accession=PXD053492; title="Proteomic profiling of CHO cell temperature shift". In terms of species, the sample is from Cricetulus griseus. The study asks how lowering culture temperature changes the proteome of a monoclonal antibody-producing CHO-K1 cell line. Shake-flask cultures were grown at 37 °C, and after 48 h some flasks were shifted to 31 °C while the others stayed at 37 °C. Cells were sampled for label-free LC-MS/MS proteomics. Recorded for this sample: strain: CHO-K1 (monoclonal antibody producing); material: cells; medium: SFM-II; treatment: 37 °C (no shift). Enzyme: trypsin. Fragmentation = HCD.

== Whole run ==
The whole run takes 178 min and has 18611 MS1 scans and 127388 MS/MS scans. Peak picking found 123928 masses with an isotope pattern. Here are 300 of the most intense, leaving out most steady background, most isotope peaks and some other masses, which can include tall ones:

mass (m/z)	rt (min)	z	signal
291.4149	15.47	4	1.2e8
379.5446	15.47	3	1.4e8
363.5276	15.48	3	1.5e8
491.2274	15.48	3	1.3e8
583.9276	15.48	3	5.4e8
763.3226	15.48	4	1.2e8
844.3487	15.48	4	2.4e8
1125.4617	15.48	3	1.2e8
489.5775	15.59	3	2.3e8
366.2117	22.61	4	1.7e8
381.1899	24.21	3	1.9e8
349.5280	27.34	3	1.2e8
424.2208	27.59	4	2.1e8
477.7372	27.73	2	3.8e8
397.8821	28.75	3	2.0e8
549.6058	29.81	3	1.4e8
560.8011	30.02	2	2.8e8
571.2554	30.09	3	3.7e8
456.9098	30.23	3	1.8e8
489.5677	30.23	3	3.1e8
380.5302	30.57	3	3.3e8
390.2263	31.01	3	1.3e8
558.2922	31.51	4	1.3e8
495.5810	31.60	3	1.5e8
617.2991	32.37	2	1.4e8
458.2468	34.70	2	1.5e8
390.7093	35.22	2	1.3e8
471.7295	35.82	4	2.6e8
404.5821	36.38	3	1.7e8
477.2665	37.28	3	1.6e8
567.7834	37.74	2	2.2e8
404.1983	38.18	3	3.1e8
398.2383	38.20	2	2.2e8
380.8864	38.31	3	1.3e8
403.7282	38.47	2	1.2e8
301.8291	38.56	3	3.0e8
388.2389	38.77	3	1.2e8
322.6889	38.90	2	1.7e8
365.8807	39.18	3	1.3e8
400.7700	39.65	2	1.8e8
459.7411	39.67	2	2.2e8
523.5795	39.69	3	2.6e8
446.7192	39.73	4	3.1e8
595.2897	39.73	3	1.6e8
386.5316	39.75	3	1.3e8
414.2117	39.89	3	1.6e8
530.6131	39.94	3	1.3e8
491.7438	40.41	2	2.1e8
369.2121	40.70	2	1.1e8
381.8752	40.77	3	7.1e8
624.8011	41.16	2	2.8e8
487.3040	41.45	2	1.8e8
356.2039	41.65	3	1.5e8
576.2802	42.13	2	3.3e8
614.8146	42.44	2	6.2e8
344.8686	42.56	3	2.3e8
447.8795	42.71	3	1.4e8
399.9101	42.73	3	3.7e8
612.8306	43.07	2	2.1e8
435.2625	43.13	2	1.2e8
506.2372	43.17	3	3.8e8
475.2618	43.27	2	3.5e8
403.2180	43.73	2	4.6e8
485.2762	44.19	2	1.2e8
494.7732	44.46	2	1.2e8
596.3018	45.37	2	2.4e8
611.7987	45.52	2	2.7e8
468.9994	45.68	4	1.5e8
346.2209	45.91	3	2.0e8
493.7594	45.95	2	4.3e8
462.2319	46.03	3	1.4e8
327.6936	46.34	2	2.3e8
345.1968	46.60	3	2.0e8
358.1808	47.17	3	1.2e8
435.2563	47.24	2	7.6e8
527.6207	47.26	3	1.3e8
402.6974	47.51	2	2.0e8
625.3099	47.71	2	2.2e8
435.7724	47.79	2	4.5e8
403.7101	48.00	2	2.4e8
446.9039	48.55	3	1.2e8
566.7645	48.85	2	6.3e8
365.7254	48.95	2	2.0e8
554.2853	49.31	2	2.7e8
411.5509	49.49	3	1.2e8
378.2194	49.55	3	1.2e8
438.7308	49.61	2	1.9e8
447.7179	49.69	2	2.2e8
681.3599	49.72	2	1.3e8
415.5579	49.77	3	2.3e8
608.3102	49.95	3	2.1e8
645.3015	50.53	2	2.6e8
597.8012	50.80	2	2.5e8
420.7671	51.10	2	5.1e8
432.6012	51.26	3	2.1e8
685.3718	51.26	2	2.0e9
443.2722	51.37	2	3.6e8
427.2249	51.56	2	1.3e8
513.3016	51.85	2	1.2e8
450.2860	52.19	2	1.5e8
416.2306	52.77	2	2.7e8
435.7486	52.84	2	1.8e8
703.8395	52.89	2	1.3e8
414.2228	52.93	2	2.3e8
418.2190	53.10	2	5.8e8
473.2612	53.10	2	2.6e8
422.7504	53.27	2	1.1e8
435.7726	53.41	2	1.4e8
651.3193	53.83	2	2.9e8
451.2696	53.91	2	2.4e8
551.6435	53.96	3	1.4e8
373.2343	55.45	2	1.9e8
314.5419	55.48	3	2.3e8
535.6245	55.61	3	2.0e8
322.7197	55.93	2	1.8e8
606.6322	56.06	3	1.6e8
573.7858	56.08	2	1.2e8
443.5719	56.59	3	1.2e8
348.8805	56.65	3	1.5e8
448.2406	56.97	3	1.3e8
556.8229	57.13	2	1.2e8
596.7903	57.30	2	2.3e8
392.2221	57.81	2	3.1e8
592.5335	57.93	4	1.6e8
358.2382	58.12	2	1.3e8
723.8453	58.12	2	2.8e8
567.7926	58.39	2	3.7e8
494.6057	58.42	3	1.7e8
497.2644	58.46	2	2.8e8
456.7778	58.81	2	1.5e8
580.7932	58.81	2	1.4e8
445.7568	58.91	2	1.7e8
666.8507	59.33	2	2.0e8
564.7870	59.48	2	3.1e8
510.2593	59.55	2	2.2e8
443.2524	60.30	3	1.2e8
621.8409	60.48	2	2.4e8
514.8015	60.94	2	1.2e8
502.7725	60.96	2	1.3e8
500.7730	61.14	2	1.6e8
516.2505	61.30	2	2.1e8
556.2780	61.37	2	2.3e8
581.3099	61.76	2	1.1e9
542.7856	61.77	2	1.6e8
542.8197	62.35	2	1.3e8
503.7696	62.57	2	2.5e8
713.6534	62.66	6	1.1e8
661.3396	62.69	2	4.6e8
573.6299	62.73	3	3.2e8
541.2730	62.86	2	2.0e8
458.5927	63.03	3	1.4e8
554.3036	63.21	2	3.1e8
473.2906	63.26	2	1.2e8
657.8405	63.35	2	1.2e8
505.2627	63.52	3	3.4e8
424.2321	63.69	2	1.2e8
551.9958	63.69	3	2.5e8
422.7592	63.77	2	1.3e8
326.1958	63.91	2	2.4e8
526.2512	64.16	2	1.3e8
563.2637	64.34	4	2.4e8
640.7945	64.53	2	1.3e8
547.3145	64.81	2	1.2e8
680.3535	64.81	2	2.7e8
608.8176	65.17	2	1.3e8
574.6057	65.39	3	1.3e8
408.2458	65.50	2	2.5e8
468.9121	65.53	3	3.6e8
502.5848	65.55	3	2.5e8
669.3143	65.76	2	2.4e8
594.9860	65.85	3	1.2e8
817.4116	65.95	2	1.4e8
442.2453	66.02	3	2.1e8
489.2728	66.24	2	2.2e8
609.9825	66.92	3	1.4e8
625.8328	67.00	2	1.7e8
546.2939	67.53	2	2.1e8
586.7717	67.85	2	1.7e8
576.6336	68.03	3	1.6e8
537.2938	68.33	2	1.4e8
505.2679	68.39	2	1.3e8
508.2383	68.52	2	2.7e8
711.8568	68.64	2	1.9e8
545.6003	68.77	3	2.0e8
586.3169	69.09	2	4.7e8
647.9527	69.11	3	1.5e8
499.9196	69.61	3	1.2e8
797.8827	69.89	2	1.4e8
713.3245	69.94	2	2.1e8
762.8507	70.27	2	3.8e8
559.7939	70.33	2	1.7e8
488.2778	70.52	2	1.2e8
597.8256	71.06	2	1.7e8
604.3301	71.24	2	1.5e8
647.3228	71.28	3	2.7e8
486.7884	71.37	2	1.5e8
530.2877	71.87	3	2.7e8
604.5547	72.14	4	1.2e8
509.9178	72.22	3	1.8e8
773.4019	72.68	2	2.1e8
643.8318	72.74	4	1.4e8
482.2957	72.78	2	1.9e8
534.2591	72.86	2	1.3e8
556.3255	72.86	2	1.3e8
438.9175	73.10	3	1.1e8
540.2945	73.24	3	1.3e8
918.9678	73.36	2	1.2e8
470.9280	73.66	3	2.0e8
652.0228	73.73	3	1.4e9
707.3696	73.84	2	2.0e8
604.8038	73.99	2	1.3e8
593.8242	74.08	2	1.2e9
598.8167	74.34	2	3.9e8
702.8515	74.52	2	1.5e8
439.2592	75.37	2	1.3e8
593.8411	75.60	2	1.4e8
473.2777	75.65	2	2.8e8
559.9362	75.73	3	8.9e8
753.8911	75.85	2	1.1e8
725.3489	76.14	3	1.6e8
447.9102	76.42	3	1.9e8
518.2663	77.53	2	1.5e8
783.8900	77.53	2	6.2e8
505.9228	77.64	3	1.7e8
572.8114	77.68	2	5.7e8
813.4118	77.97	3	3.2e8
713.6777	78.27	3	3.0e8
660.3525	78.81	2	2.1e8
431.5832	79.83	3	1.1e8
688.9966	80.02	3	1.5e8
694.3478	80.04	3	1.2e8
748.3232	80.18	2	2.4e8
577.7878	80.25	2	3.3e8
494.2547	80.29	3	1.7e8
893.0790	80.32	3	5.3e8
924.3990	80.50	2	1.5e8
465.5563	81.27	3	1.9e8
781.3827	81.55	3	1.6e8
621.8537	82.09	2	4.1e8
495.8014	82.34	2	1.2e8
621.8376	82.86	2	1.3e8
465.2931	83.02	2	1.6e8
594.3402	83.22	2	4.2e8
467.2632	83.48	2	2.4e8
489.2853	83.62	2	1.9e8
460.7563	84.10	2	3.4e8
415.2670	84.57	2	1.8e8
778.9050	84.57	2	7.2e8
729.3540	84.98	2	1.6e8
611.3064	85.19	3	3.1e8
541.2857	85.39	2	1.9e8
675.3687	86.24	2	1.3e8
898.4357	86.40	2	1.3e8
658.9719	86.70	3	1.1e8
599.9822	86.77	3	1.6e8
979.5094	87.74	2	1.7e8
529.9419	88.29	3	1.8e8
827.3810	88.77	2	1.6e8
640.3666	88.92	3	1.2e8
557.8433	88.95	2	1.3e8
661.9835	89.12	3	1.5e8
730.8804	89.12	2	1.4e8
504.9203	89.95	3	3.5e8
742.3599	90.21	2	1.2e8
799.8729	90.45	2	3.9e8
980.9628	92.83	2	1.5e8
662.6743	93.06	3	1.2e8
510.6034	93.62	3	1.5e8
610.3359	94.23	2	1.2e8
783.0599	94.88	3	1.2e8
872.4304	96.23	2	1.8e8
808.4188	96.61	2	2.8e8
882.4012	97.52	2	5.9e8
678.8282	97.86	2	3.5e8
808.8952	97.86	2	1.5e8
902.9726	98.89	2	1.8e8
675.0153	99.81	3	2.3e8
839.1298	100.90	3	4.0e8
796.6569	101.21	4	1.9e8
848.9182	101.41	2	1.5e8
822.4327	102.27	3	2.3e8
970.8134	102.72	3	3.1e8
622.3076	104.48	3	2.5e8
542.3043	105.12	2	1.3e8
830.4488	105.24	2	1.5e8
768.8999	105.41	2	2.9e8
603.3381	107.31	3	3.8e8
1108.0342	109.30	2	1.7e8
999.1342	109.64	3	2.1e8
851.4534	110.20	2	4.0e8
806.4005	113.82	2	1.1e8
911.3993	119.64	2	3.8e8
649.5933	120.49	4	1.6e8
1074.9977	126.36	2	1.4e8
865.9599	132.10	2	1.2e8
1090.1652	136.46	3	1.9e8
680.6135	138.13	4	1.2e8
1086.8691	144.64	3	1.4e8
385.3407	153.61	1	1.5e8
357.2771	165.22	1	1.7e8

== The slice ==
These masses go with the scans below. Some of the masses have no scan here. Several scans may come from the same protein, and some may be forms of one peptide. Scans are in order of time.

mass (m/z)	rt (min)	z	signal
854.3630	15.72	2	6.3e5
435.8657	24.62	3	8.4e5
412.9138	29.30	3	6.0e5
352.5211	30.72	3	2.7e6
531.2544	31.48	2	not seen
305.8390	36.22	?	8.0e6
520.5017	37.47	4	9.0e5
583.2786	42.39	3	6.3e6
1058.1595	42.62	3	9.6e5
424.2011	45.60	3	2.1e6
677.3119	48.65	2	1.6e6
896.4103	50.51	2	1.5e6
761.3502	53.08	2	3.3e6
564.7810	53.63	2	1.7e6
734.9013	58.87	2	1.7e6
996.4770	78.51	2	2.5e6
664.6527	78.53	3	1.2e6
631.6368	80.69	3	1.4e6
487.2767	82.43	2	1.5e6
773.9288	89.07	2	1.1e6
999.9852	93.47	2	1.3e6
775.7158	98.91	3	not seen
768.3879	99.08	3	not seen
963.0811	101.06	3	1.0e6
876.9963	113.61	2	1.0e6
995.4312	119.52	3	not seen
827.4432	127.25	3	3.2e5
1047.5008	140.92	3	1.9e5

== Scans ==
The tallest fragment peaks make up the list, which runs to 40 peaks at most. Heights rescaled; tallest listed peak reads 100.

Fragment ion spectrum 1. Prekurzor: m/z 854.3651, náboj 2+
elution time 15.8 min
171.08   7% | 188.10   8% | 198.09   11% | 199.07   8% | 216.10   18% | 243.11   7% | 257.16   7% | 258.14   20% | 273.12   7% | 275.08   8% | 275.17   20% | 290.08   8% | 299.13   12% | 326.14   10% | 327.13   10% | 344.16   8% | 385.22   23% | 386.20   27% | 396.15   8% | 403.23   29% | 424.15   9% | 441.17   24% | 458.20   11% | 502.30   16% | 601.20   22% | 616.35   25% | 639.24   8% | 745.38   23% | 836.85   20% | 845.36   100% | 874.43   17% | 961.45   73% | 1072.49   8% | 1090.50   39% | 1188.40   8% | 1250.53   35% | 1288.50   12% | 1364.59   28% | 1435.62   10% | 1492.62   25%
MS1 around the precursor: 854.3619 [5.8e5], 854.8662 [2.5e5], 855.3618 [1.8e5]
Fragment ions:
y2 +QK: 275.17
y3 +Q: 403.23
y4 +V: 502.30
y5 +N: 616.35
y6 +E: 745.38
y7 +E: 874.43
y8 +S: 961.45
y9 +E: 1090.50
y10 +C[Carbamidomethyl]: 1250.53
y11 +N: 1364.59
y12 +A: 1435.62
y13 +G: 1492.62
b2 +QS: 216.10
b3 +G: 273.12
b4 +A: 344.16
b5 +N: 458.20
y2-H2O: 257.16
y2-NH3: 258.14
y3-H2O: 385.22
y3-NH3: 386.20
y9-H2O: 1072.49
b2-H2O: 198.09
b2-NH3: 199.07
b4-H2O: 326.14
b4-NH3: 327.13
b5-NH3: 441.17
b6-NH3: 601.20
b11-H2O: 1188.40
b12-NH3: 1288.50
a2: 188.10
p-H2O 2+: 845.36
int. GAN: 243.11
int. NC[Carbamidomethyl]: 275.08
int. C[Carbamidomethyl]E: 290.08
Candidate sequences: {"QSGANC[Carbamidomethyl]ESEENVQQK": "99%"}

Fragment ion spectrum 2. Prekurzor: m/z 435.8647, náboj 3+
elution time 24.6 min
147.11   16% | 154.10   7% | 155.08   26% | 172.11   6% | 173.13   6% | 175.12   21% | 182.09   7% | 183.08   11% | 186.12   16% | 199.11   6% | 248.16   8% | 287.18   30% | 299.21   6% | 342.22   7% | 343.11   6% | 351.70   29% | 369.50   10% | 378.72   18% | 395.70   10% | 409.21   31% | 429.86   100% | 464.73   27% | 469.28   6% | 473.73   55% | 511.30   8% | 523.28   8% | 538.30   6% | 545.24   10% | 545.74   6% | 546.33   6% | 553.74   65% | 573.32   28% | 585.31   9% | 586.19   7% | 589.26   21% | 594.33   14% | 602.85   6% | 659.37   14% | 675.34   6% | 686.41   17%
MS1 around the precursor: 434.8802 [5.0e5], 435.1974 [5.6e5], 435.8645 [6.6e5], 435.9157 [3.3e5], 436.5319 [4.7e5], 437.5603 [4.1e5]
Fragment ions:
y1 +R: 175.12
y4 2+ +LRE: 287.18
y5 2+ +E: 351.70
y6 2+ +D: 409.21
y7 2+ +E: 473.73
y8 2+ +C[Carbamidomethyl]: 553.74
y8 3+: 369.50
y9 2+ +A: 589.26
y7-H2O 2+: 464.73
b2-H2O: 182.09
b2-NH3: 183.08
b3-NH3: 343.11
b5-H2O: 586.19
a2: 172.11
p-H2O 3+: 429.86
Candidate sequences: {"QAC[Carbamidomethyl]EDELRER": "99%"}

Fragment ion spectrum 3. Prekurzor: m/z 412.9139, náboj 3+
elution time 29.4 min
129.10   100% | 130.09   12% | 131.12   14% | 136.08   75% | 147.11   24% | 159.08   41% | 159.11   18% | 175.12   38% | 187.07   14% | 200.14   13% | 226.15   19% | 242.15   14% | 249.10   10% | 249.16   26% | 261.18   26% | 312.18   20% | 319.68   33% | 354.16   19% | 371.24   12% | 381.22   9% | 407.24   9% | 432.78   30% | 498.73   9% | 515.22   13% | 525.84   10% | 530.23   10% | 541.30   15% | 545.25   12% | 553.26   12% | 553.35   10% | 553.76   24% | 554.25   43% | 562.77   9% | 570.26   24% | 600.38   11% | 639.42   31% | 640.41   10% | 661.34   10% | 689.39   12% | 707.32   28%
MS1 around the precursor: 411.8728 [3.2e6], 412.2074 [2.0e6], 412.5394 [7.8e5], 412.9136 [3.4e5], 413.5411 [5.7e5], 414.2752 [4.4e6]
Fragment ions:
y1 +K: 147.11
y6: 639.42
y8 2+ +PK: 432.78
y10 2+ +SV: 525.84
b2 +DA: 187.07
y1-H2O: 129.10
y1-NH3: 130.09
a2: 159.08
p-NH3 3+: 407.24
Candidate sequences: {"DASVPKPGPLKK": "90%"}

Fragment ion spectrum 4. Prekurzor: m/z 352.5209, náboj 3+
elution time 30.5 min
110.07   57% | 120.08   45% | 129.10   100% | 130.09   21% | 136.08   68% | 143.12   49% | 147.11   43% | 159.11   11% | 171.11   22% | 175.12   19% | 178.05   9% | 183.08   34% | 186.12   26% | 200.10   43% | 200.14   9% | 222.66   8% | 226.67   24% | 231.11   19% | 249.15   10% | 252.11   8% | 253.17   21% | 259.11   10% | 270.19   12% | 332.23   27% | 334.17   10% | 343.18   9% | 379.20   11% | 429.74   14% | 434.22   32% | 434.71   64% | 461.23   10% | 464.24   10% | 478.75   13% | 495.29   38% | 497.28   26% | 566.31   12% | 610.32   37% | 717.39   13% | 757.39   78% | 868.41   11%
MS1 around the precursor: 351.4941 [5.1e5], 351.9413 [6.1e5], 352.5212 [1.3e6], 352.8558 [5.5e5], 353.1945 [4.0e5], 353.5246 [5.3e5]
Fragment ions:
y1 +K: 147.11
y3 +GK: 332.23
y4 +Y: 495.29
y5 +D: 610.32
y6 +F: 757.39
y6 2+: 379.20
y8 2+ +AQ: 478.75
b2 +VA: 171.11
y1-H2O: 129.10
y1-NH3: 130.09
y7-NH3: 868.41
y7-H2O 2+: 434.22
y7-NH3 2+: 434.71
a2: 143.12
int. GK: 186.12
int. AQ: 200.10
immonium F: 120.08
immonium Y: 136.08
Candidate sequences: {"VAQFDYGKK": "99%"}

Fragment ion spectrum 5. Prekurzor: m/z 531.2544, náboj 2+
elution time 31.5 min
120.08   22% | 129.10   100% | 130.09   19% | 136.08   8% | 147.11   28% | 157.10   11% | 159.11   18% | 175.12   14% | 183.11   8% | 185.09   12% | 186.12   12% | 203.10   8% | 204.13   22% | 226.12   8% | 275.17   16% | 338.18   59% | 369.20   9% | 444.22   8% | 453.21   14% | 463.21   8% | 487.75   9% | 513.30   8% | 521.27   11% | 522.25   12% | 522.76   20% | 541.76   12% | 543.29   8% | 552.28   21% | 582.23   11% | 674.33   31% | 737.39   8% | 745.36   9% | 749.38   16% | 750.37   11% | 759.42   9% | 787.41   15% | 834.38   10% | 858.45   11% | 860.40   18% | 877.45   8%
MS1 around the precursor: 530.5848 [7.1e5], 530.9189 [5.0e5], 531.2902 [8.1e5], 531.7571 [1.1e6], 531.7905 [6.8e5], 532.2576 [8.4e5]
Fragment ions:
y1 +R: 175.12
y3 +C[Carbamidomethyl]Q: 463.21
y6 +EEL: 834.38
p-H2O 2+: 522.25
Candidate sequences: {"QVEELC[Carbamidomethyl]QR": "90%"}

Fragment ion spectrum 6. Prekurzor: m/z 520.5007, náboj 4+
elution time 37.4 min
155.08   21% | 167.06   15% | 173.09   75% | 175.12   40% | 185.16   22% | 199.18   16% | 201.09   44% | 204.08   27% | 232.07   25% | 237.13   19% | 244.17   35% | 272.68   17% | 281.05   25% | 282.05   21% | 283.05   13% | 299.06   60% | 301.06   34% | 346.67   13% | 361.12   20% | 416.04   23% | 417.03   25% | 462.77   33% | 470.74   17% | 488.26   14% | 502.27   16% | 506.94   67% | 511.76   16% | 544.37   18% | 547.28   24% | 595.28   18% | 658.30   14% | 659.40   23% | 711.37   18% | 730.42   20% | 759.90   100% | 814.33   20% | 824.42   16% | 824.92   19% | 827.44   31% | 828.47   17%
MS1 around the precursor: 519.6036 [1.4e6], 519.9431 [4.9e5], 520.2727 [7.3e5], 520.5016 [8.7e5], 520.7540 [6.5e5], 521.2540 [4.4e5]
Fragment ions:
y1 +R: 175.12
y5 2+: 272.68
y7 +AD: 730.42
y9 2+ +PP: 462.77
y13 2+: 711.37
y14 2+ +P: 759.90
y14 3+: 506.94
y15 2+ +E: 824.42
b2 +AE: 201.09
b3 +C[Carbamidomethyl]: 361.12
a2: 173.09
int. C[Carbamidomethyl]A-CO: 204.08
int. C[Carbamidomethyl]A: 232.07
int. PPRDE: 595.28
y15 2+ isotope: 824.92
Candidate sequences: {"AEC[Carbamidomethyl]AEPPRDEPPADGALKR": "99%"}

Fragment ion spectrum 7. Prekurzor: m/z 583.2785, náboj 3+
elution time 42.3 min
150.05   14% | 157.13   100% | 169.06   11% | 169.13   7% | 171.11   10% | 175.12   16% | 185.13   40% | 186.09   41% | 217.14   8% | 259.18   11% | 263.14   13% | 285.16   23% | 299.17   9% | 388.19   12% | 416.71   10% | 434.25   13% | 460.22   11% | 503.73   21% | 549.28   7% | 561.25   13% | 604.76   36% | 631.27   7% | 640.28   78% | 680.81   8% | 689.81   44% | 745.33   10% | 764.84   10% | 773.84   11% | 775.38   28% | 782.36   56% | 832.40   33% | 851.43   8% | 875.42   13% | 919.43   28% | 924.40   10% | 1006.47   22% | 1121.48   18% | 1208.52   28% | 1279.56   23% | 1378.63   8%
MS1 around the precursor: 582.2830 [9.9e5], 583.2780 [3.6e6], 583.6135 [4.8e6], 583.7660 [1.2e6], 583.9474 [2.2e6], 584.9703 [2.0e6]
Fragment ions:
y1 +R: 175.12
y3 +MK: 434.25
y4 +D: 549.28
y6 +PE: 775.38
y6 2+: 388.19
y7 +G: 832.40
y7 2+: 416.71
y8 +S: 919.43
y8 2+: 460.22
y9 +S: 1006.47
y9 2+: 503.73
y10 +D: 1121.48
y10 2+: 561.25
y11 +S: 1208.52
y11 2+: 604.76
y12 +A: 1279.56
y12 2+: 640.28
y13 +V: 1378.63
y13 2+: 689.81
y15 2+ +GQ: 782.36
b2 +AL: 185.13
y12-H2O 2+: 631.27
y13-H2O 2+: 680.81
y14-NH3 2+: 745.33
y15-NH3 2+: 773.84
a2: 157.13
int. LG: 171.11
int. GQ: 186.09
int. GQV: 285.16
int. LGQ: 299.17
Candidate sequences: {"ALGQVASDSSGPEDMKR": "99%"}

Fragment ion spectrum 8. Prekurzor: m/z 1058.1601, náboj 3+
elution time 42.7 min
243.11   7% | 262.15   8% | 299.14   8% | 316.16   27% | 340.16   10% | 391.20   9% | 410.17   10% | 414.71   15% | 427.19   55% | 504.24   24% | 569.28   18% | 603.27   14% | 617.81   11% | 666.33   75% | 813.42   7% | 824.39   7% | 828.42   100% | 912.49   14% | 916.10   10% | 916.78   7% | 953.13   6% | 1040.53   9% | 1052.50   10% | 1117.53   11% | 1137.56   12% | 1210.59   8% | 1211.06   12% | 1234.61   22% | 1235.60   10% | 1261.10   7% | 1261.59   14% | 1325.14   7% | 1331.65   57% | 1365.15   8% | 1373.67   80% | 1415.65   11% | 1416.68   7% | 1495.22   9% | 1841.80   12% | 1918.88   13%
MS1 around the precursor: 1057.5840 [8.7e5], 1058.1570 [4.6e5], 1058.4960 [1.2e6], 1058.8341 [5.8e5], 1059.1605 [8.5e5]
Fragment ions:
y2 +SR: 262.15
y3 +E: 391.20
y5 +PD: 603.27
y7 +PK: 828.42
y7 2+: 414.71
y10 +PPD: 1137.56
y10 2+: 569.28
y11 +P: 1234.61
y11 2+: 617.81
y12 +P: 1331.65
y12 2+: 666.33
y21 2+: 1117.53
y23 2+ +AD: 1210.59
y24 2+ +T: 1261.10
y25 2+ +Q: 1325.14
y26 2+ +P: 1373.67
b3 +SPN: 299.14
b4 +Q: 427.19
b8: 824.39
b18: 1841.80
y26-NH3 2+: 1365.15
b4-NH3: 410.17
p-NH3 3+: 1052.50
int. NQ: 243.11
int. PPPPD: 504.24
Candidate sequences: {"SPNQPQTADTQSTGTAQQPPPPDPKPDESR": "90%"}

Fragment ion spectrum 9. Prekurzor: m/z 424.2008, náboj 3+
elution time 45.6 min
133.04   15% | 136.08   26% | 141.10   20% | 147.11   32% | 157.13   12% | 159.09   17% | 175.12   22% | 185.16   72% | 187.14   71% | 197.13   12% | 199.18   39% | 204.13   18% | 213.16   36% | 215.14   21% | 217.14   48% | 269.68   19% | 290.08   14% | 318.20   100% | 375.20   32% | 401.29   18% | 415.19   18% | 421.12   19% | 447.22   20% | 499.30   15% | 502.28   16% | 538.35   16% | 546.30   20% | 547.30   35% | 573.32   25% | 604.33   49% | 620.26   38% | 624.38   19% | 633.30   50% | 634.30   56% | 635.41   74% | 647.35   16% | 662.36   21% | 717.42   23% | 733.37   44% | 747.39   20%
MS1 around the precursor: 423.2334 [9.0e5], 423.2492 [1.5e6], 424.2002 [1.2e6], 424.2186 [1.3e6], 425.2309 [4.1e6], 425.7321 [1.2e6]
Fragment ions:
y1 +K: 147.11
y5: 624.38
b2 +C[Carbamidomethyl]E: 290.08
b3 +M: 421.12
a1: 133.04
Candidate sequences: {"C[Carbamidomethyl]EMPELVQHK": "90%"}

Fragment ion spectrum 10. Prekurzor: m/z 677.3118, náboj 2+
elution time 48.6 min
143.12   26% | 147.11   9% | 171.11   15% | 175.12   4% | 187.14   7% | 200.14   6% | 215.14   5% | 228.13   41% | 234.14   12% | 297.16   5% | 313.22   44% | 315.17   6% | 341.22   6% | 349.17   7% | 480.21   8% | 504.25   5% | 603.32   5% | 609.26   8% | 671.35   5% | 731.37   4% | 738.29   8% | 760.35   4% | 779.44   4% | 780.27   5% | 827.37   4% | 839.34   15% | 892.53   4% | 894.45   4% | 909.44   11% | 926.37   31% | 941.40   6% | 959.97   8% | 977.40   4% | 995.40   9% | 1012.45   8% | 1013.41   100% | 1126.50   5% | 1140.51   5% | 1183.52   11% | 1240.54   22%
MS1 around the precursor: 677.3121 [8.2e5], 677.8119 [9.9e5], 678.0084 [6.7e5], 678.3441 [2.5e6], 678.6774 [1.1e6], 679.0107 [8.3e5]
Fragment ions:
y1 +K: 147.11
y2 +S: 234.14
y3 +D: 349.17
y4 +M: 480.21
y5 +E: 609.26
y6 +E: 738.29
y7 +T: 839.34
y8 +S: 926.37
y9 +S: 1013.41
y10 +I: 1126.50
y11 +G: 1183.52
y12 +G: 1240.54
b2 +LG: 171.11
b3 +G: 228.13
b4 +I: 341.22
y9-H2O: 995.40
a2: 143.12
a3: 200.14
a4: 313.22
int. GGIS: 315.17
Candidate sequences: {"LGGISSTEEMDSK": "99%"}

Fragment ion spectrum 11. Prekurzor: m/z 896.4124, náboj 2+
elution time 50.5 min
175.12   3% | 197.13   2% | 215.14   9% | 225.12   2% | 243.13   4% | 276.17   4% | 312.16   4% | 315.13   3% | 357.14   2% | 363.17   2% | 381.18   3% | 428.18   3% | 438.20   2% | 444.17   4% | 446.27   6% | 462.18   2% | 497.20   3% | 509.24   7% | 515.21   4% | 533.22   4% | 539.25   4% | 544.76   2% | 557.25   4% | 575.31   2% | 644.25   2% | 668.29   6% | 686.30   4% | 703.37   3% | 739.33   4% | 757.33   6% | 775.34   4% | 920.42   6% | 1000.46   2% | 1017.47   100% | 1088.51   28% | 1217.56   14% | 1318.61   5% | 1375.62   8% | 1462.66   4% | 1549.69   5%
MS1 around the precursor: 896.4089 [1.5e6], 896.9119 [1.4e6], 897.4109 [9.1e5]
Fragment ions:
y1 +R: 175.12
y2 +T: 276.17
y4 +GL: 446.27
y5 +E: 575.31
y6 +Q: 703.37
y8 +GC[Carbamidomethyl]: 920.42
y9 +P: 1017.47
y9 2+: 509.24
y10 +A: 1088.51
y10 2+: 544.76
y11 +E: 1217.56
y12 +T: 1318.61
y13 +G: 1375.62
y14 +S: 1462.66
y15 +S: 1549.69
b2 +EL: 243.13
b8: 775.34
y9-NH3: 1000.46
b2-H2O: 225.12
b3-H2O: 312.16
b7-H2O: 686.30
b8-H2O: 757.33
a2: 215.14
int. QEG: 315.13
Candidate sequences: {"ELSSGTEAPGC[Carbamidomethyl]QEGLTR": "99%"}

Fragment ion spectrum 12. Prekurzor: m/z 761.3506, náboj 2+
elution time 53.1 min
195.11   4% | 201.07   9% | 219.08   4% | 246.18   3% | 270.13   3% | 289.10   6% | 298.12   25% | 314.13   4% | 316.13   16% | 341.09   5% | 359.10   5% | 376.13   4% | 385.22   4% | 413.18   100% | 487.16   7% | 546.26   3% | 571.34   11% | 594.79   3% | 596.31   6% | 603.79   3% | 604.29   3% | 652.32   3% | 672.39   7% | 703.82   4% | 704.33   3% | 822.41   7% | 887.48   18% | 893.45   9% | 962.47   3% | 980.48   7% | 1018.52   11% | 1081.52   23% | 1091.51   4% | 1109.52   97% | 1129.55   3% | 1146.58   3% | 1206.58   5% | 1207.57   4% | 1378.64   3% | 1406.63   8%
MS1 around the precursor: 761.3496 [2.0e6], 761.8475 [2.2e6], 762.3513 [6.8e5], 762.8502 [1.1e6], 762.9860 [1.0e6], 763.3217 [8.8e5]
Fragment ions:
y2 +CP: 219.08
y3 +P: 316.13
y4 +P: 413.18
b3 +VER: 385.22
b5 +PN: 596.31
b7 +PE: 822.41
b8 +A: 893.45
b9 +S: 980.48
b10 +E: 1109.52
b11 +P: 1206.58
b11 2+: 603.79
b12 2+ +P: 652.32
b13 +C: 1406.63
b13 2+: 703.82
y2-H2O: 201.07
y3-H2O: 298.12
b9-H2O: 962.47
b10-H2O: 1091.51
b10-H2O 2+: 546.26
b11-H2O 2+: 594.79
a10: 1081.52
a13: 1378.64
int. PP: 195.11
int. SEP: 314.13
b11 2+ isotope: 604.29
Candidate sequences: {"VERPNPEASEPPCP": "99%"}

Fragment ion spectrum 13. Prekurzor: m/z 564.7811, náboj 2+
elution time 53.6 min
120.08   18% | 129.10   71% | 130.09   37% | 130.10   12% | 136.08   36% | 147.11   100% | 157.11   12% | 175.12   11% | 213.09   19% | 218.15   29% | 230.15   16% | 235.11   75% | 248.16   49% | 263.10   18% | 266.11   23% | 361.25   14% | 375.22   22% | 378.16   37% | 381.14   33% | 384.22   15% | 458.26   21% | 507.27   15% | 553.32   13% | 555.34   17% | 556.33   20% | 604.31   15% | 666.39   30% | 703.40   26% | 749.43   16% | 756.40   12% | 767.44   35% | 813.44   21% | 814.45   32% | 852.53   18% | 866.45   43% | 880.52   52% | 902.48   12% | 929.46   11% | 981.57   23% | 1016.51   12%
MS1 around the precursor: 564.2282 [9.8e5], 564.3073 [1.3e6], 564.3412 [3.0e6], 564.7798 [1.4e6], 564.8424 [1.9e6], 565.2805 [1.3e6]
Fragment ions:
y1 +K: 147.11
y2 +A: 218.15
y6: 703.40
y7 +Y: 866.45
y8 2+ +F: 507.27
b2 +DF: 263.10
y1-H2O: 129.10
y1-NH3: 130.09
a2: 235.11
immonium F: 120.08
immonium Y: 136.08
Candidate sequences: {"DFYDKIEAK": "99%"}
Probably mixed in: RPELGITLTK (2+, m/z 564.34): y2 248.16, y3 361.25, b6 666.39, b7 767.44, b8 880.52, b9 981.57

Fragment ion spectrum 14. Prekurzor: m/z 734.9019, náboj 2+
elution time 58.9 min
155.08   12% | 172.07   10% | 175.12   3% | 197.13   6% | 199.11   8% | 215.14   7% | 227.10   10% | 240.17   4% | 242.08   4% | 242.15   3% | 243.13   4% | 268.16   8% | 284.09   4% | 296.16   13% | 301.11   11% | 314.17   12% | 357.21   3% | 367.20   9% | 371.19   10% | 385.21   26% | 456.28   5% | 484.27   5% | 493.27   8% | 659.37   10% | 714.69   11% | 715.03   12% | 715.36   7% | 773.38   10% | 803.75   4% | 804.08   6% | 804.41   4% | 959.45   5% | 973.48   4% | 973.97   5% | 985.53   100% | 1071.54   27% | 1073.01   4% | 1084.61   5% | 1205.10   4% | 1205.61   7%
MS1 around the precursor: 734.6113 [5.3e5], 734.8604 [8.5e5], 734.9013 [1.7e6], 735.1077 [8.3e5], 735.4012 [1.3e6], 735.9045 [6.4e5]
Fragment ions:
y7: 659.37
y11: 985.53
y11 2+: 493.27
b2 +EI: 243.13
b3 +A: 314.17
b4 +A: 385.21
b5 +V: 484.27
b3-H2O: 296.16
b4-H2O: 367.20
b14-H2O: 1205.61
a2: 215.14
a4: 357.21
a5: 456.28
int. PG: 155.08
int. VP: 197.13
int. TP: 199.11
int. AAV: 242.15
int. AVP: 268.16
Candidate sequences: {"EIAAVPGATPAASSVK": "90%"}

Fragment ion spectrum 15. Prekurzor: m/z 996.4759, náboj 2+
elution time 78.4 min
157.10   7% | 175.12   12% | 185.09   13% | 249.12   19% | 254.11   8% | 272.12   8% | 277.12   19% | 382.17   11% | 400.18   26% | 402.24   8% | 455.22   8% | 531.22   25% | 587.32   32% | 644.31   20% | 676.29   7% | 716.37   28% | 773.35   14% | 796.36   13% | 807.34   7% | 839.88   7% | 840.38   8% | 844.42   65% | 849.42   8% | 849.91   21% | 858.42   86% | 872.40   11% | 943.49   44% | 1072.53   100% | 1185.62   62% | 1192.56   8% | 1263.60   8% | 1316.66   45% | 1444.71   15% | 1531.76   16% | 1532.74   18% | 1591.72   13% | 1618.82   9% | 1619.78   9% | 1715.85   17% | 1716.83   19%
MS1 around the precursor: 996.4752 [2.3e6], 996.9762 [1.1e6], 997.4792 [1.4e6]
Fragment ions:
y1 +R: 175.12
y3 +NL: 402.24
y5 +GQ: 587.32
y6 +E: 716.37
y7 +Q: 844.42
y8 +V: 943.49
y9 +E: 1072.53
y10 +I: 1185.62
y11 +M: 1316.66
y12 +Q: 1444.71
y13 +S: 1531.76
y15 +PS: 1715.85
y15 2+: 858.42
b2 +FE: 277.12
b6: 676.29
b7 +M: 807.34
y15-H2O 2+: 849.42
y15-NH3 2+: 849.91
a2: 249.12
int. PS-CO: 157.10
int. PS: 185.09
int. PSS-H2O: 254.11
int. PSS: 272.12
int. PSSQ: 400.18
int. PSSQM: 531.22
int. PSSQMI: 644.31
Candidate sequences: {"FEPSSQMIEVQEGQNLR": "99%"}

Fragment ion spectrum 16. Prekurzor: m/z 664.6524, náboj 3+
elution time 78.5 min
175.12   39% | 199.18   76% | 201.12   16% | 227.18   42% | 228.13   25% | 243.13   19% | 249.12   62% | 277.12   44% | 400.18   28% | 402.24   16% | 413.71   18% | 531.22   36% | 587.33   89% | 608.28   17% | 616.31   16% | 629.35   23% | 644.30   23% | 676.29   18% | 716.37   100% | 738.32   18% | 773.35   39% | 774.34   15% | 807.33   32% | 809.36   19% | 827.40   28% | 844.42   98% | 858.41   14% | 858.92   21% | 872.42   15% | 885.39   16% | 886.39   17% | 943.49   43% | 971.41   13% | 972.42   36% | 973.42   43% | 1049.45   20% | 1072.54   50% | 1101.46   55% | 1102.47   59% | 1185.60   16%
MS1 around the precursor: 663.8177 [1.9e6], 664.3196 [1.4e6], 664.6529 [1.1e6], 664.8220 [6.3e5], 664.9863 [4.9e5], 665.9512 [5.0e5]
Same neutral mass as scan 15, at another charge and at about the same time. Recurring here: scan 15's y3, y5, y6, y7, y8, y9, y10 and y15 2+.
Fragment ions:
y1 +R: 175.12
y3 +NL: 402.24
y5 +GQ: 587.33
y6 +E: 716.37
y7 +Q: 844.42
y8 +V: 943.49
y9 +E: 1072.54
y10 +I: 1185.60
y15 2+: 858.41
b2 +FE: 277.12
b6: 676.29
b7 +M: 807.33
b9 +IE: 1049.45
y7-NH3: 827.40
y7-H2O 2+: 413.71
a2: 249.12
int. VQ: 228.13
int. IE: 243.13
int. PSSQM: 531.22
int. PSSQMI: 644.30
y15 2+ isotope: 858.92
Candidate sequences: {"FEPSSQMIEVQEGQNLR": "99%"}

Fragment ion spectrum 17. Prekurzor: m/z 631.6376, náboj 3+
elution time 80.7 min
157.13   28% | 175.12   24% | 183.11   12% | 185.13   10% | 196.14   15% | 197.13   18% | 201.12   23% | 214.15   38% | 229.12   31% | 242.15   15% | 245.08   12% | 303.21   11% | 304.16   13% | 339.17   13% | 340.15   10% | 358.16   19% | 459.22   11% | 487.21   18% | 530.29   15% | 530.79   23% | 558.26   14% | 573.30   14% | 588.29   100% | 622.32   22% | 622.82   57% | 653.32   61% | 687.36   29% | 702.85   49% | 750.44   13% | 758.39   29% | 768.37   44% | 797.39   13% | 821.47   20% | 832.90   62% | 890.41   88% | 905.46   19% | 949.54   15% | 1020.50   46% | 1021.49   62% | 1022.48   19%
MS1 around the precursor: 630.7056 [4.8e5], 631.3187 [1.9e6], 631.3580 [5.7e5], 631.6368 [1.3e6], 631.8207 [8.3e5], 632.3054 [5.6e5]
Fragment ions:
y1 +R: 175.12
y2 +E: 304.16
y9 2+: 573.30
y10 2+ +C[Carbamidomethyl]: 653.32
y11 2+ +V: 702.85
y12 2+ +M: 768.37
y13 2+ +E: 832.90
y14 2+ +D: 890.41
b2 +ID: 229.12
b3 +E: 358.16
y6-NH3: 797.39
b3-H2O: 340.15
a2: 201.12
Candidate sequences: {"IDEMVC[Carbamidomethyl]FALPQREER": "99%"}
Probably mixed in: QIDFAVPANMR (2+, m/z 631.32): b2 242.15, y5 588.29, y6 687.36, y7 758.39, y8 905.46, y9 1020.50

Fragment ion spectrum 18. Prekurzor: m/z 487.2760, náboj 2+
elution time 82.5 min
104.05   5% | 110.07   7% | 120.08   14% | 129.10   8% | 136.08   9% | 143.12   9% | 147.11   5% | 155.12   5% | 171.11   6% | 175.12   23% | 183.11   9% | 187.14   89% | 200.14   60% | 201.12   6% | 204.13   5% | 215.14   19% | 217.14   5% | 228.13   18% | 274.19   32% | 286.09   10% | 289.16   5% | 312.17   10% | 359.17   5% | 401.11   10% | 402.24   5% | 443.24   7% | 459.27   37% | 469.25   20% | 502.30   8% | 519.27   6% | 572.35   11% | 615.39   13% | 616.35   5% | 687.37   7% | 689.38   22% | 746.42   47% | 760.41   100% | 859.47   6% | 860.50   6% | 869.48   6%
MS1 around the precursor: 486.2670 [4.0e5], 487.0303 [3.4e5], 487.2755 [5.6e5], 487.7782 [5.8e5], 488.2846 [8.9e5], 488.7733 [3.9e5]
Fragment ions:
y1 +R: 175.12
y2 +V: 274.19
y4 +ID: 502.30
y5 +L: 615.39
y6 +M: 746.42
b2 +NI: 228.13
b3 +M: 359.17
a2: 200.14
immonium M: 104.05
Candidate sequences: {"NIMLIDVR": "99%"}

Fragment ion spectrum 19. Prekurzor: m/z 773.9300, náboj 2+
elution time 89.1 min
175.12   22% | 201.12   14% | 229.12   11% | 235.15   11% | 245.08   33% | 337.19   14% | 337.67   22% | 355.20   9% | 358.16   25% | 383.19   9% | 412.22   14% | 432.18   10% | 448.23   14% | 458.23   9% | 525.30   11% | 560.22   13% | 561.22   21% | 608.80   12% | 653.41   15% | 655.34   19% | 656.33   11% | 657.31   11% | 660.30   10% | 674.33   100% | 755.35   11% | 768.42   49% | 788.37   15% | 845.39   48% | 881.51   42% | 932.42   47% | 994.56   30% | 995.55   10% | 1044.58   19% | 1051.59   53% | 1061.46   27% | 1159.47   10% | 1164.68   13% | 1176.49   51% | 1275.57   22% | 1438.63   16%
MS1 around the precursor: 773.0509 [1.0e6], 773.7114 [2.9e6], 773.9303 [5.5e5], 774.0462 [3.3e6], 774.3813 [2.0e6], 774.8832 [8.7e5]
Fragment ions:
y1 +R: 175.12
y10: 994.56
y11 +G: 1051.59
y12 +L: 1164.68
b4: 383.19
a4: 355.20
Candidate sequences: {"EGPVLGPPPVASALSR": "90%"}
Probably mixed in: DLKPSNILYVDESGNPEC[Carbamidomethyl]LR (3+, m/z 773.71): b2 229.12, y3 448.23, b6 655.34, y5 674.33, b7 768.42, y6 788.37, y7 845.39, b8 881.51, y8 932.42, b9 1044.58, y9 1061.46, y10 1176.49, y11 1275.57, y12 1438.63

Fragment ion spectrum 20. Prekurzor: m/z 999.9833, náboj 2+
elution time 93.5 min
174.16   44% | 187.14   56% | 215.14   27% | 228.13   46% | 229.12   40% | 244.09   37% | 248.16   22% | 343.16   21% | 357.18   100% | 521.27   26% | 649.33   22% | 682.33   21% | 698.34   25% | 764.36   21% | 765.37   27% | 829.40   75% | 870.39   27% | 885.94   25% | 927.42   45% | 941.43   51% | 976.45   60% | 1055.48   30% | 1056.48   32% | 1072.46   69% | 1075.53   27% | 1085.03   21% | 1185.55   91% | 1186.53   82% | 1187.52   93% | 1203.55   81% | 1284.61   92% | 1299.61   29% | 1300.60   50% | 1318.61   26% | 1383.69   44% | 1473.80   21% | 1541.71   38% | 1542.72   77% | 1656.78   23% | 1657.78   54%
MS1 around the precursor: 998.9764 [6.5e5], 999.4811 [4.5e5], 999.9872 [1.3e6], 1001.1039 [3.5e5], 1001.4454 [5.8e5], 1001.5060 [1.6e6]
Fragment ions:
y2 +TK: 248.16
y8: 870.39
y9 +A: 941.43
y10 +M: 1072.46
y11 +L: 1185.55
y12 +V: 1284.61
y13 +V: 1383.69
y16 +DGT: 1656.78
b2 +TI: 215.14
b7-NH3: 698.34
a2: 187.14
int. DGA: 244.09
int. IQD: 357.18
Candidate sequences: {"TIQDGTVVLMATYDDGATK": "99%"}

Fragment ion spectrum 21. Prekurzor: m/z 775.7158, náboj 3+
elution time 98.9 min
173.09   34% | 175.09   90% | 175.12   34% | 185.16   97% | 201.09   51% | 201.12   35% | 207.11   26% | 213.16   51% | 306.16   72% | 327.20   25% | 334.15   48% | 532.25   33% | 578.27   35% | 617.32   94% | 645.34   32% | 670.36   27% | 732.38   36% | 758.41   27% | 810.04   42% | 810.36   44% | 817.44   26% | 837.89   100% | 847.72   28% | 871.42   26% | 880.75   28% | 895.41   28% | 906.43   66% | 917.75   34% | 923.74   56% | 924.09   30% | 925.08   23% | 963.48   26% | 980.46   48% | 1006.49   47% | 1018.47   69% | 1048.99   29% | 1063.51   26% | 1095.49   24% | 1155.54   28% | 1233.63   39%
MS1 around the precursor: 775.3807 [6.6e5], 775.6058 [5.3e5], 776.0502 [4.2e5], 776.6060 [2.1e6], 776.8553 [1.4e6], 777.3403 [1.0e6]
Fragment ions: nothing assigned
Candidate sequences: unknown

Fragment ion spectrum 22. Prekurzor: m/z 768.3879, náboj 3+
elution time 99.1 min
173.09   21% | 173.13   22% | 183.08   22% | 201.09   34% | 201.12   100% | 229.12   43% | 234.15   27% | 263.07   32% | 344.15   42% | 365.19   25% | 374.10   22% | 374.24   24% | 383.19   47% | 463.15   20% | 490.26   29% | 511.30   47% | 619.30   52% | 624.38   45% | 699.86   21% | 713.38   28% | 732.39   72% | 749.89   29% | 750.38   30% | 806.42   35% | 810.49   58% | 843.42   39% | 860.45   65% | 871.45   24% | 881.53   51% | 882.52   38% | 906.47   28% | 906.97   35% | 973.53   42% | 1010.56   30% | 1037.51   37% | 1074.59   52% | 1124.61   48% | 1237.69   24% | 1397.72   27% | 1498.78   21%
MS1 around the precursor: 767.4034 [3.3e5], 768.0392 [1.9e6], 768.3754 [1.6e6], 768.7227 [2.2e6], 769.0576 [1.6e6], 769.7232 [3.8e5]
Fragment ions:
y2 +SK: 234.15
y4 +QQ: 490.26
y5 +E: 619.30
y6 +L: 732.39
y7 +Q: 860.45
y8 +L: 973.53
y9 +T: 1074.59
b2 +EA: 201.09
b7: 713.38
y7-NH3: 843.42
b2-H2O: 183.08
b4-H2O: 383.19
a2: 173.09
Candidate sequences: {"EALSLAQMQEQTLQLEQQSK": "90%"}
Probably mixed in: VEDM[Oxidation]AELTC[Carbamidomethyl]LNEASVLHNLK (3+, m/z 768.04): b2 229.12, b3 344.15, y3 374.24, y4 511.30, y5 624.38, y9 1010.56, y10 1124.61, y11 1237.69, y12 1397.72

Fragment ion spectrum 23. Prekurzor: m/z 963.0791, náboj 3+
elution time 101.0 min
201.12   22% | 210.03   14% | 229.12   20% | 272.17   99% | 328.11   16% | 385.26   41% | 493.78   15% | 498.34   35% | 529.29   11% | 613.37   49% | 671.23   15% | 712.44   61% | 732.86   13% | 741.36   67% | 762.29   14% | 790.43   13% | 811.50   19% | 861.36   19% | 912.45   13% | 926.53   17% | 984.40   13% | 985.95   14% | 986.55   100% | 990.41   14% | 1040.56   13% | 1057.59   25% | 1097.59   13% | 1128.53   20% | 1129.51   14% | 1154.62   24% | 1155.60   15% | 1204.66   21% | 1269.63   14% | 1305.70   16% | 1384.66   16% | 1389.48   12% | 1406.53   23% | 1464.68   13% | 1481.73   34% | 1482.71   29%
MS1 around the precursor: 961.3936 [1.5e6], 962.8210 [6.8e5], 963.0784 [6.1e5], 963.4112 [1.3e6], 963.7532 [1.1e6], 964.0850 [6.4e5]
Fragment ions:
y2 +PR: 272.17
y3 +L: 385.26
y4 +L: 498.34
y5 +D: 613.37
y6 +V: 712.44
y7 +V: 811.50
y8 +D: 926.53
y9 +N: 1040.56
y10 +G: 1097.59
y11 +G: 1154.62
y12 +D: 1269.63
y13 +D: 1384.66
y14 +P: 1481.73
y14 2+: 741.36
b8: 762.29
b9 +V: 861.36
b10 +E: 990.41
b14: 1406.53
y14-NH3: 1464.68
y14-NH3 2+: 732.86
b14-NH3: 1389.48
int. EV-CO: 201.12
int. EV: 229.12
int. PDD: 328.11
Candidate sequences: {"NSTSGADEVEDGDEPDDGGNDVVDLLPR": "99%"}

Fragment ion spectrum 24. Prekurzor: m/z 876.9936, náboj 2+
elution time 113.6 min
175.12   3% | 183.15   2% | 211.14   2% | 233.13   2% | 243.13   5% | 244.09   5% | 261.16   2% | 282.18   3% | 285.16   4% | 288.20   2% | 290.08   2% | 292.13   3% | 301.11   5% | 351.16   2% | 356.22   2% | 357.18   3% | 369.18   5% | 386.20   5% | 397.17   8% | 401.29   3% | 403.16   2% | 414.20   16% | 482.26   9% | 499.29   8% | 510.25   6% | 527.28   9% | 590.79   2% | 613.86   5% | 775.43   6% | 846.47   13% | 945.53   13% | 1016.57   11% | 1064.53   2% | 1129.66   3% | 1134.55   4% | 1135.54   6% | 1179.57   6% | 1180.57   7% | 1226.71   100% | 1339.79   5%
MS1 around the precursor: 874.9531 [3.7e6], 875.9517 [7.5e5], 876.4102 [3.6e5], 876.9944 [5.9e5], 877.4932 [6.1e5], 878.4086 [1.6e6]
Fragment ions:
y1 +R: 175.12
y2 +I: 288.20
y3 +L: 401.29
y7: 775.43
y8 +A: 846.47
y9 +V: 945.53
y10 +A: 1016.57
y11 +L: 1129.66
y12 +P: 1226.71
y12 2+: 613.86
y13 +L: 1339.79
b3 +LGN: 285.16
b4 +E: 414.20
b5 +L: 527.28
y4-NH3: 499.29
b4-NH3: 397.17
b5-NH3: 510.25
a4: 386.20
int. LP-CO: 183.15
int. LP: 211.14
int. EL: 243.13
int. NE: 244.09
int. PLA: 282.18
int. GNE: 301.11
int. NEL: 357.18
Candidate sequences: {"LGNELPLAVASTADLIR": "99%"}

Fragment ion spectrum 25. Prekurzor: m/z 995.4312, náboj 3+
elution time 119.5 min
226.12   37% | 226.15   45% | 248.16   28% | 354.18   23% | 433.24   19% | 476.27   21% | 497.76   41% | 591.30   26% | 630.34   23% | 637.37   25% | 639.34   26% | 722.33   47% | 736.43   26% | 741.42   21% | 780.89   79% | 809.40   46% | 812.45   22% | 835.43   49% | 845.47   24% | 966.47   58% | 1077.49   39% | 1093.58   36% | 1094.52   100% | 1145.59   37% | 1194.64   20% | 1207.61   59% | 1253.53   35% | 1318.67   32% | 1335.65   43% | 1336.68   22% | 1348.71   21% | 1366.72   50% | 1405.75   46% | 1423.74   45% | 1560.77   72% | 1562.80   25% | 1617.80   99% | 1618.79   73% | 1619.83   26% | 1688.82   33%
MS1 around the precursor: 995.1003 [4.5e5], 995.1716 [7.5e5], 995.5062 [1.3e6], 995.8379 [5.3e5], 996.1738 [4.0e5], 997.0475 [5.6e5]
Fragment ions:
y10: 1253.53
Candidate sequences: {"QEEEALLSEMDVTGQAFEDMQEQNGR": "60%"}
Probably mixed in: GSPKPAVVEEVTTAGPQQIQMLMDEVTK (3+, m/z 995.17): y2 248.16, y4 476.27, y5 591.30, b7 637.37, b8 736.43, y7 835.43, y8 966.47, y9 1094.52, b12 1194.64, y10 1207.61, b14 1366.72, b15 1423.74, y13 1560.77, y14 1617.80

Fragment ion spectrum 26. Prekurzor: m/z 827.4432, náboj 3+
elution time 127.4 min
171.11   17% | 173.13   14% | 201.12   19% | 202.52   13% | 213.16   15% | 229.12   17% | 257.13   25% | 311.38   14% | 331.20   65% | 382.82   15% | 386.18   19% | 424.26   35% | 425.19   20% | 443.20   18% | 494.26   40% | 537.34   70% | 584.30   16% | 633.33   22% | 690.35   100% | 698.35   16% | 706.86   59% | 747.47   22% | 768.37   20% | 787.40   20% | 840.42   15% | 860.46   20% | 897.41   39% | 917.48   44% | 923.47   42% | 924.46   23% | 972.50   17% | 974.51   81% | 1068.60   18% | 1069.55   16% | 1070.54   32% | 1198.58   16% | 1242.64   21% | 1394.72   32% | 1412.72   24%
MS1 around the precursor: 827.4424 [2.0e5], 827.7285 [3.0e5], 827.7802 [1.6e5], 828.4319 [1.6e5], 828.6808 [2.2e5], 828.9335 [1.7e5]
Fragment ions:
y7: 633.33
y8 +G: 690.35
y10 +GL: 860.46
y11 +G: 917.48
y12 +G: 974.51
y18: 1412.72
y18 2+: 706.86
y23 2+: 972.50
b5: 424.26
b6 +L: 537.34
b8 +PL: 747.47
b11 +FSS: 1068.60
y13-NH3: 1070.54
y18-H2O: 1394.72
y18-NH3 2+: 698.35
int. GL: 171.11
int. LS-CO: 173.13
int. LS: 201.12
Candidate sequences: {"PVGGLLPLFSSPGGGGLGGGLGGGLSGSR": "90%"}

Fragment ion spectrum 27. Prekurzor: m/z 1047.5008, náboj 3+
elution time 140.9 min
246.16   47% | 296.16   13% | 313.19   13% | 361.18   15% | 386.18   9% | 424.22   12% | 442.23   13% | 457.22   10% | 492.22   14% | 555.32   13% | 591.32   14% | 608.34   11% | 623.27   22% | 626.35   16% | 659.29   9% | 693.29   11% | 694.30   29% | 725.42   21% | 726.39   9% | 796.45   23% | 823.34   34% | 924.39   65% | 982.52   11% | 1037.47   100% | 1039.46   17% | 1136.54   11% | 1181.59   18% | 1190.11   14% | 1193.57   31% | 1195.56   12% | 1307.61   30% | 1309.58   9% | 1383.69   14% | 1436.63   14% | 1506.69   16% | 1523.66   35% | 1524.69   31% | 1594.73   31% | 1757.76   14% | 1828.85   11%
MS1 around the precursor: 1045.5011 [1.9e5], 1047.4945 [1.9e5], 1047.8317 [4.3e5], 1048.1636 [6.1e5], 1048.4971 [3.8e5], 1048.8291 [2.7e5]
Fragment ions:
y2 +AR: 246.16
y3 +D: 361.18
y4 +M: 492.22
y5 +M: 623.27
y6 +A: 694.30
y7 +E: 823.34
y8 +T: 924.39
y9 +L: 1037.47
y10 +V: 1136.54
y11 +G: 1193.57
y12 +N: 1307.61
y13 +E: 1436.63
y14 +S: 1523.66
y15 +A: 1594.73
y16 +Y: 1757.76
y17 +A: 1828.85
b4: 442.23
b5 +L: 555.32
b6 +A: 626.35
b7 +V: 725.42
b8 +A: 796.45
b9 +W: 982.52
b13: 1383.69
b3-H2O: 296.16
b4-H2O: 424.22
b6-H2O: 608.34
int. IAQ: 313.19
int. AWQ: 386.18
int. AWQA: 457.22
Candidate sequences: {"EIAQLAVAWQAMAYASENGVLTEAMMDAR": "99%"}

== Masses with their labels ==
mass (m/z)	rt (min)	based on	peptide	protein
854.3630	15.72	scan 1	QSGANC[Carbamidomethyl]ESEENVQQK	LAS1-like (S. cerevisiae) (A0A8C2N2S0)
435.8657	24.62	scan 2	QAC[Carbamidomethyl]EDELRER	Rnf40
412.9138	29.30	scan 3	DASVPKPGPLKK	Ckap5
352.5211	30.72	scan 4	VAQFDYGKK	ATPase family AAA domain-containing protein 3A (G3I432)
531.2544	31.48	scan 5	QVEELC[Carbamidomethyl]QR	Rnf40
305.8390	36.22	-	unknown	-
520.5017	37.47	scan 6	AEC[Carbamidomethyl]AEPPRDEPPADGALKR	Serine/threonine-protein phosphatase (A0A9J7K1J8)
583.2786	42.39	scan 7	ALGQVASDSSGPEDMKR	Nodal modulator 1 (A0A3L7HFY2)
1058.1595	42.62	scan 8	SPNQPQTADTQSTGTAQQPPPPDPKPDESR	Tgoln2
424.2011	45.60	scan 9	C[Carbamidomethyl]EMPELVQHK	Ckap5
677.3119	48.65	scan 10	LGGISSTEEMDSK	Rnf40
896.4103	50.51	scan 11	ELSSGTEAPGC[Carbamidomethyl]QEGLTR	Rnf40
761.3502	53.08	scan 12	VERPNPEASEPPCP	ATPase family AAA domain-containing protein 3A (G3I432)
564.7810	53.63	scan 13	DFYDKIEAK	Ckap5
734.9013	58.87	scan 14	EIAAVPGATPAASSVK	Rnf40
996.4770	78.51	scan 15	FEPSSQMIEVQEGQNLR	Nodal modulator 1 (A0A3L7HFY2)
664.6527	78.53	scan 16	FEPSSQMIEVQEGQNLR	Nodal modulator 1 (A0A3L7HFY2)
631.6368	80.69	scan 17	IDEMVC[Carbamidomethyl]FALPQREER	ATPase family AAA domain-containing protein 3A (G3I432)
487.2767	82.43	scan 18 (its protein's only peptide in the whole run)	NIMLIDVR	Tstd3 (rests on one peptide)
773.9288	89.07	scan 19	EGPVLGPPPVASALSR	Rnf40
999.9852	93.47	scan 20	TIQDGTVVLMATYDDGATK	Fam3c
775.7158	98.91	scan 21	unknown	-
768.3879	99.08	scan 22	EALSLAQMQEQTLQLEQQSK	ATPase family AAA domain-containing protein 3A (G3I432)
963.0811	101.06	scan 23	NSTSGADEVEDGDEPDDGGNDVVDLLPR	Ckap5
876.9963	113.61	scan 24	LGNELPLAVASTADLIR	LAS1-like (S. cerevisiae) (A0A8C2N2S0)
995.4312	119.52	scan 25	QEEEALLSEMDVTGQAFEDMQEQNGR (uncertain)	Rnf40, if the peptide is right
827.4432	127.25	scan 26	PVGGLLPLFSSPGGGGLGGGLGGGLSGSR	Man1a1
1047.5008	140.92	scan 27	EIAQLAVAWQAMAYASENGVLTEAMMDAR	ATPase family AAA domain-containing protein 3A (G3I432)

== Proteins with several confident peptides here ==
- Scans 1 and 24: 2 peptides of LAS1-like (S. cerevisiae) (A0A8C2N2S0). These scans cover residues 65-81 and 525-539 of its 753 residues.
- Scans 2, 5, 10, 11, 14 and 19: 6 peptides of E3 ubiquitin protein ligase (Rnf40, G3I9T8). These scans cover residues 38-50, 67-76, 117-133, 205-212, 563-578 and 618-633 of its 1001 residues. Scan 25 may belong here too.
- Scans 3, 9, 13 and 23: 4 peptides of Cytoskeleton-associated protein 5 (Ckap5, A0A8C2M2M6). These scans cover residues 283-291, 534-545, 827-854 and 1500-1509 of its 2032 residues.
- Scans 4, 12, 17, 22 and 27: 5 peptides of ATPase family AAA domain-containing protein 3A (LOC100772005, G3I432). These scans cover residues 73-92, 467-481, 506-514, 529-557 and 574-587 of its 587 residues.
- Scans 7, 15 and 16: 2 peptides of Nodal modulator 1 (LOC100752363, A0A3L7HFY2). These scans cover residues 930-946 and 1191-1207 of its 1217 residues.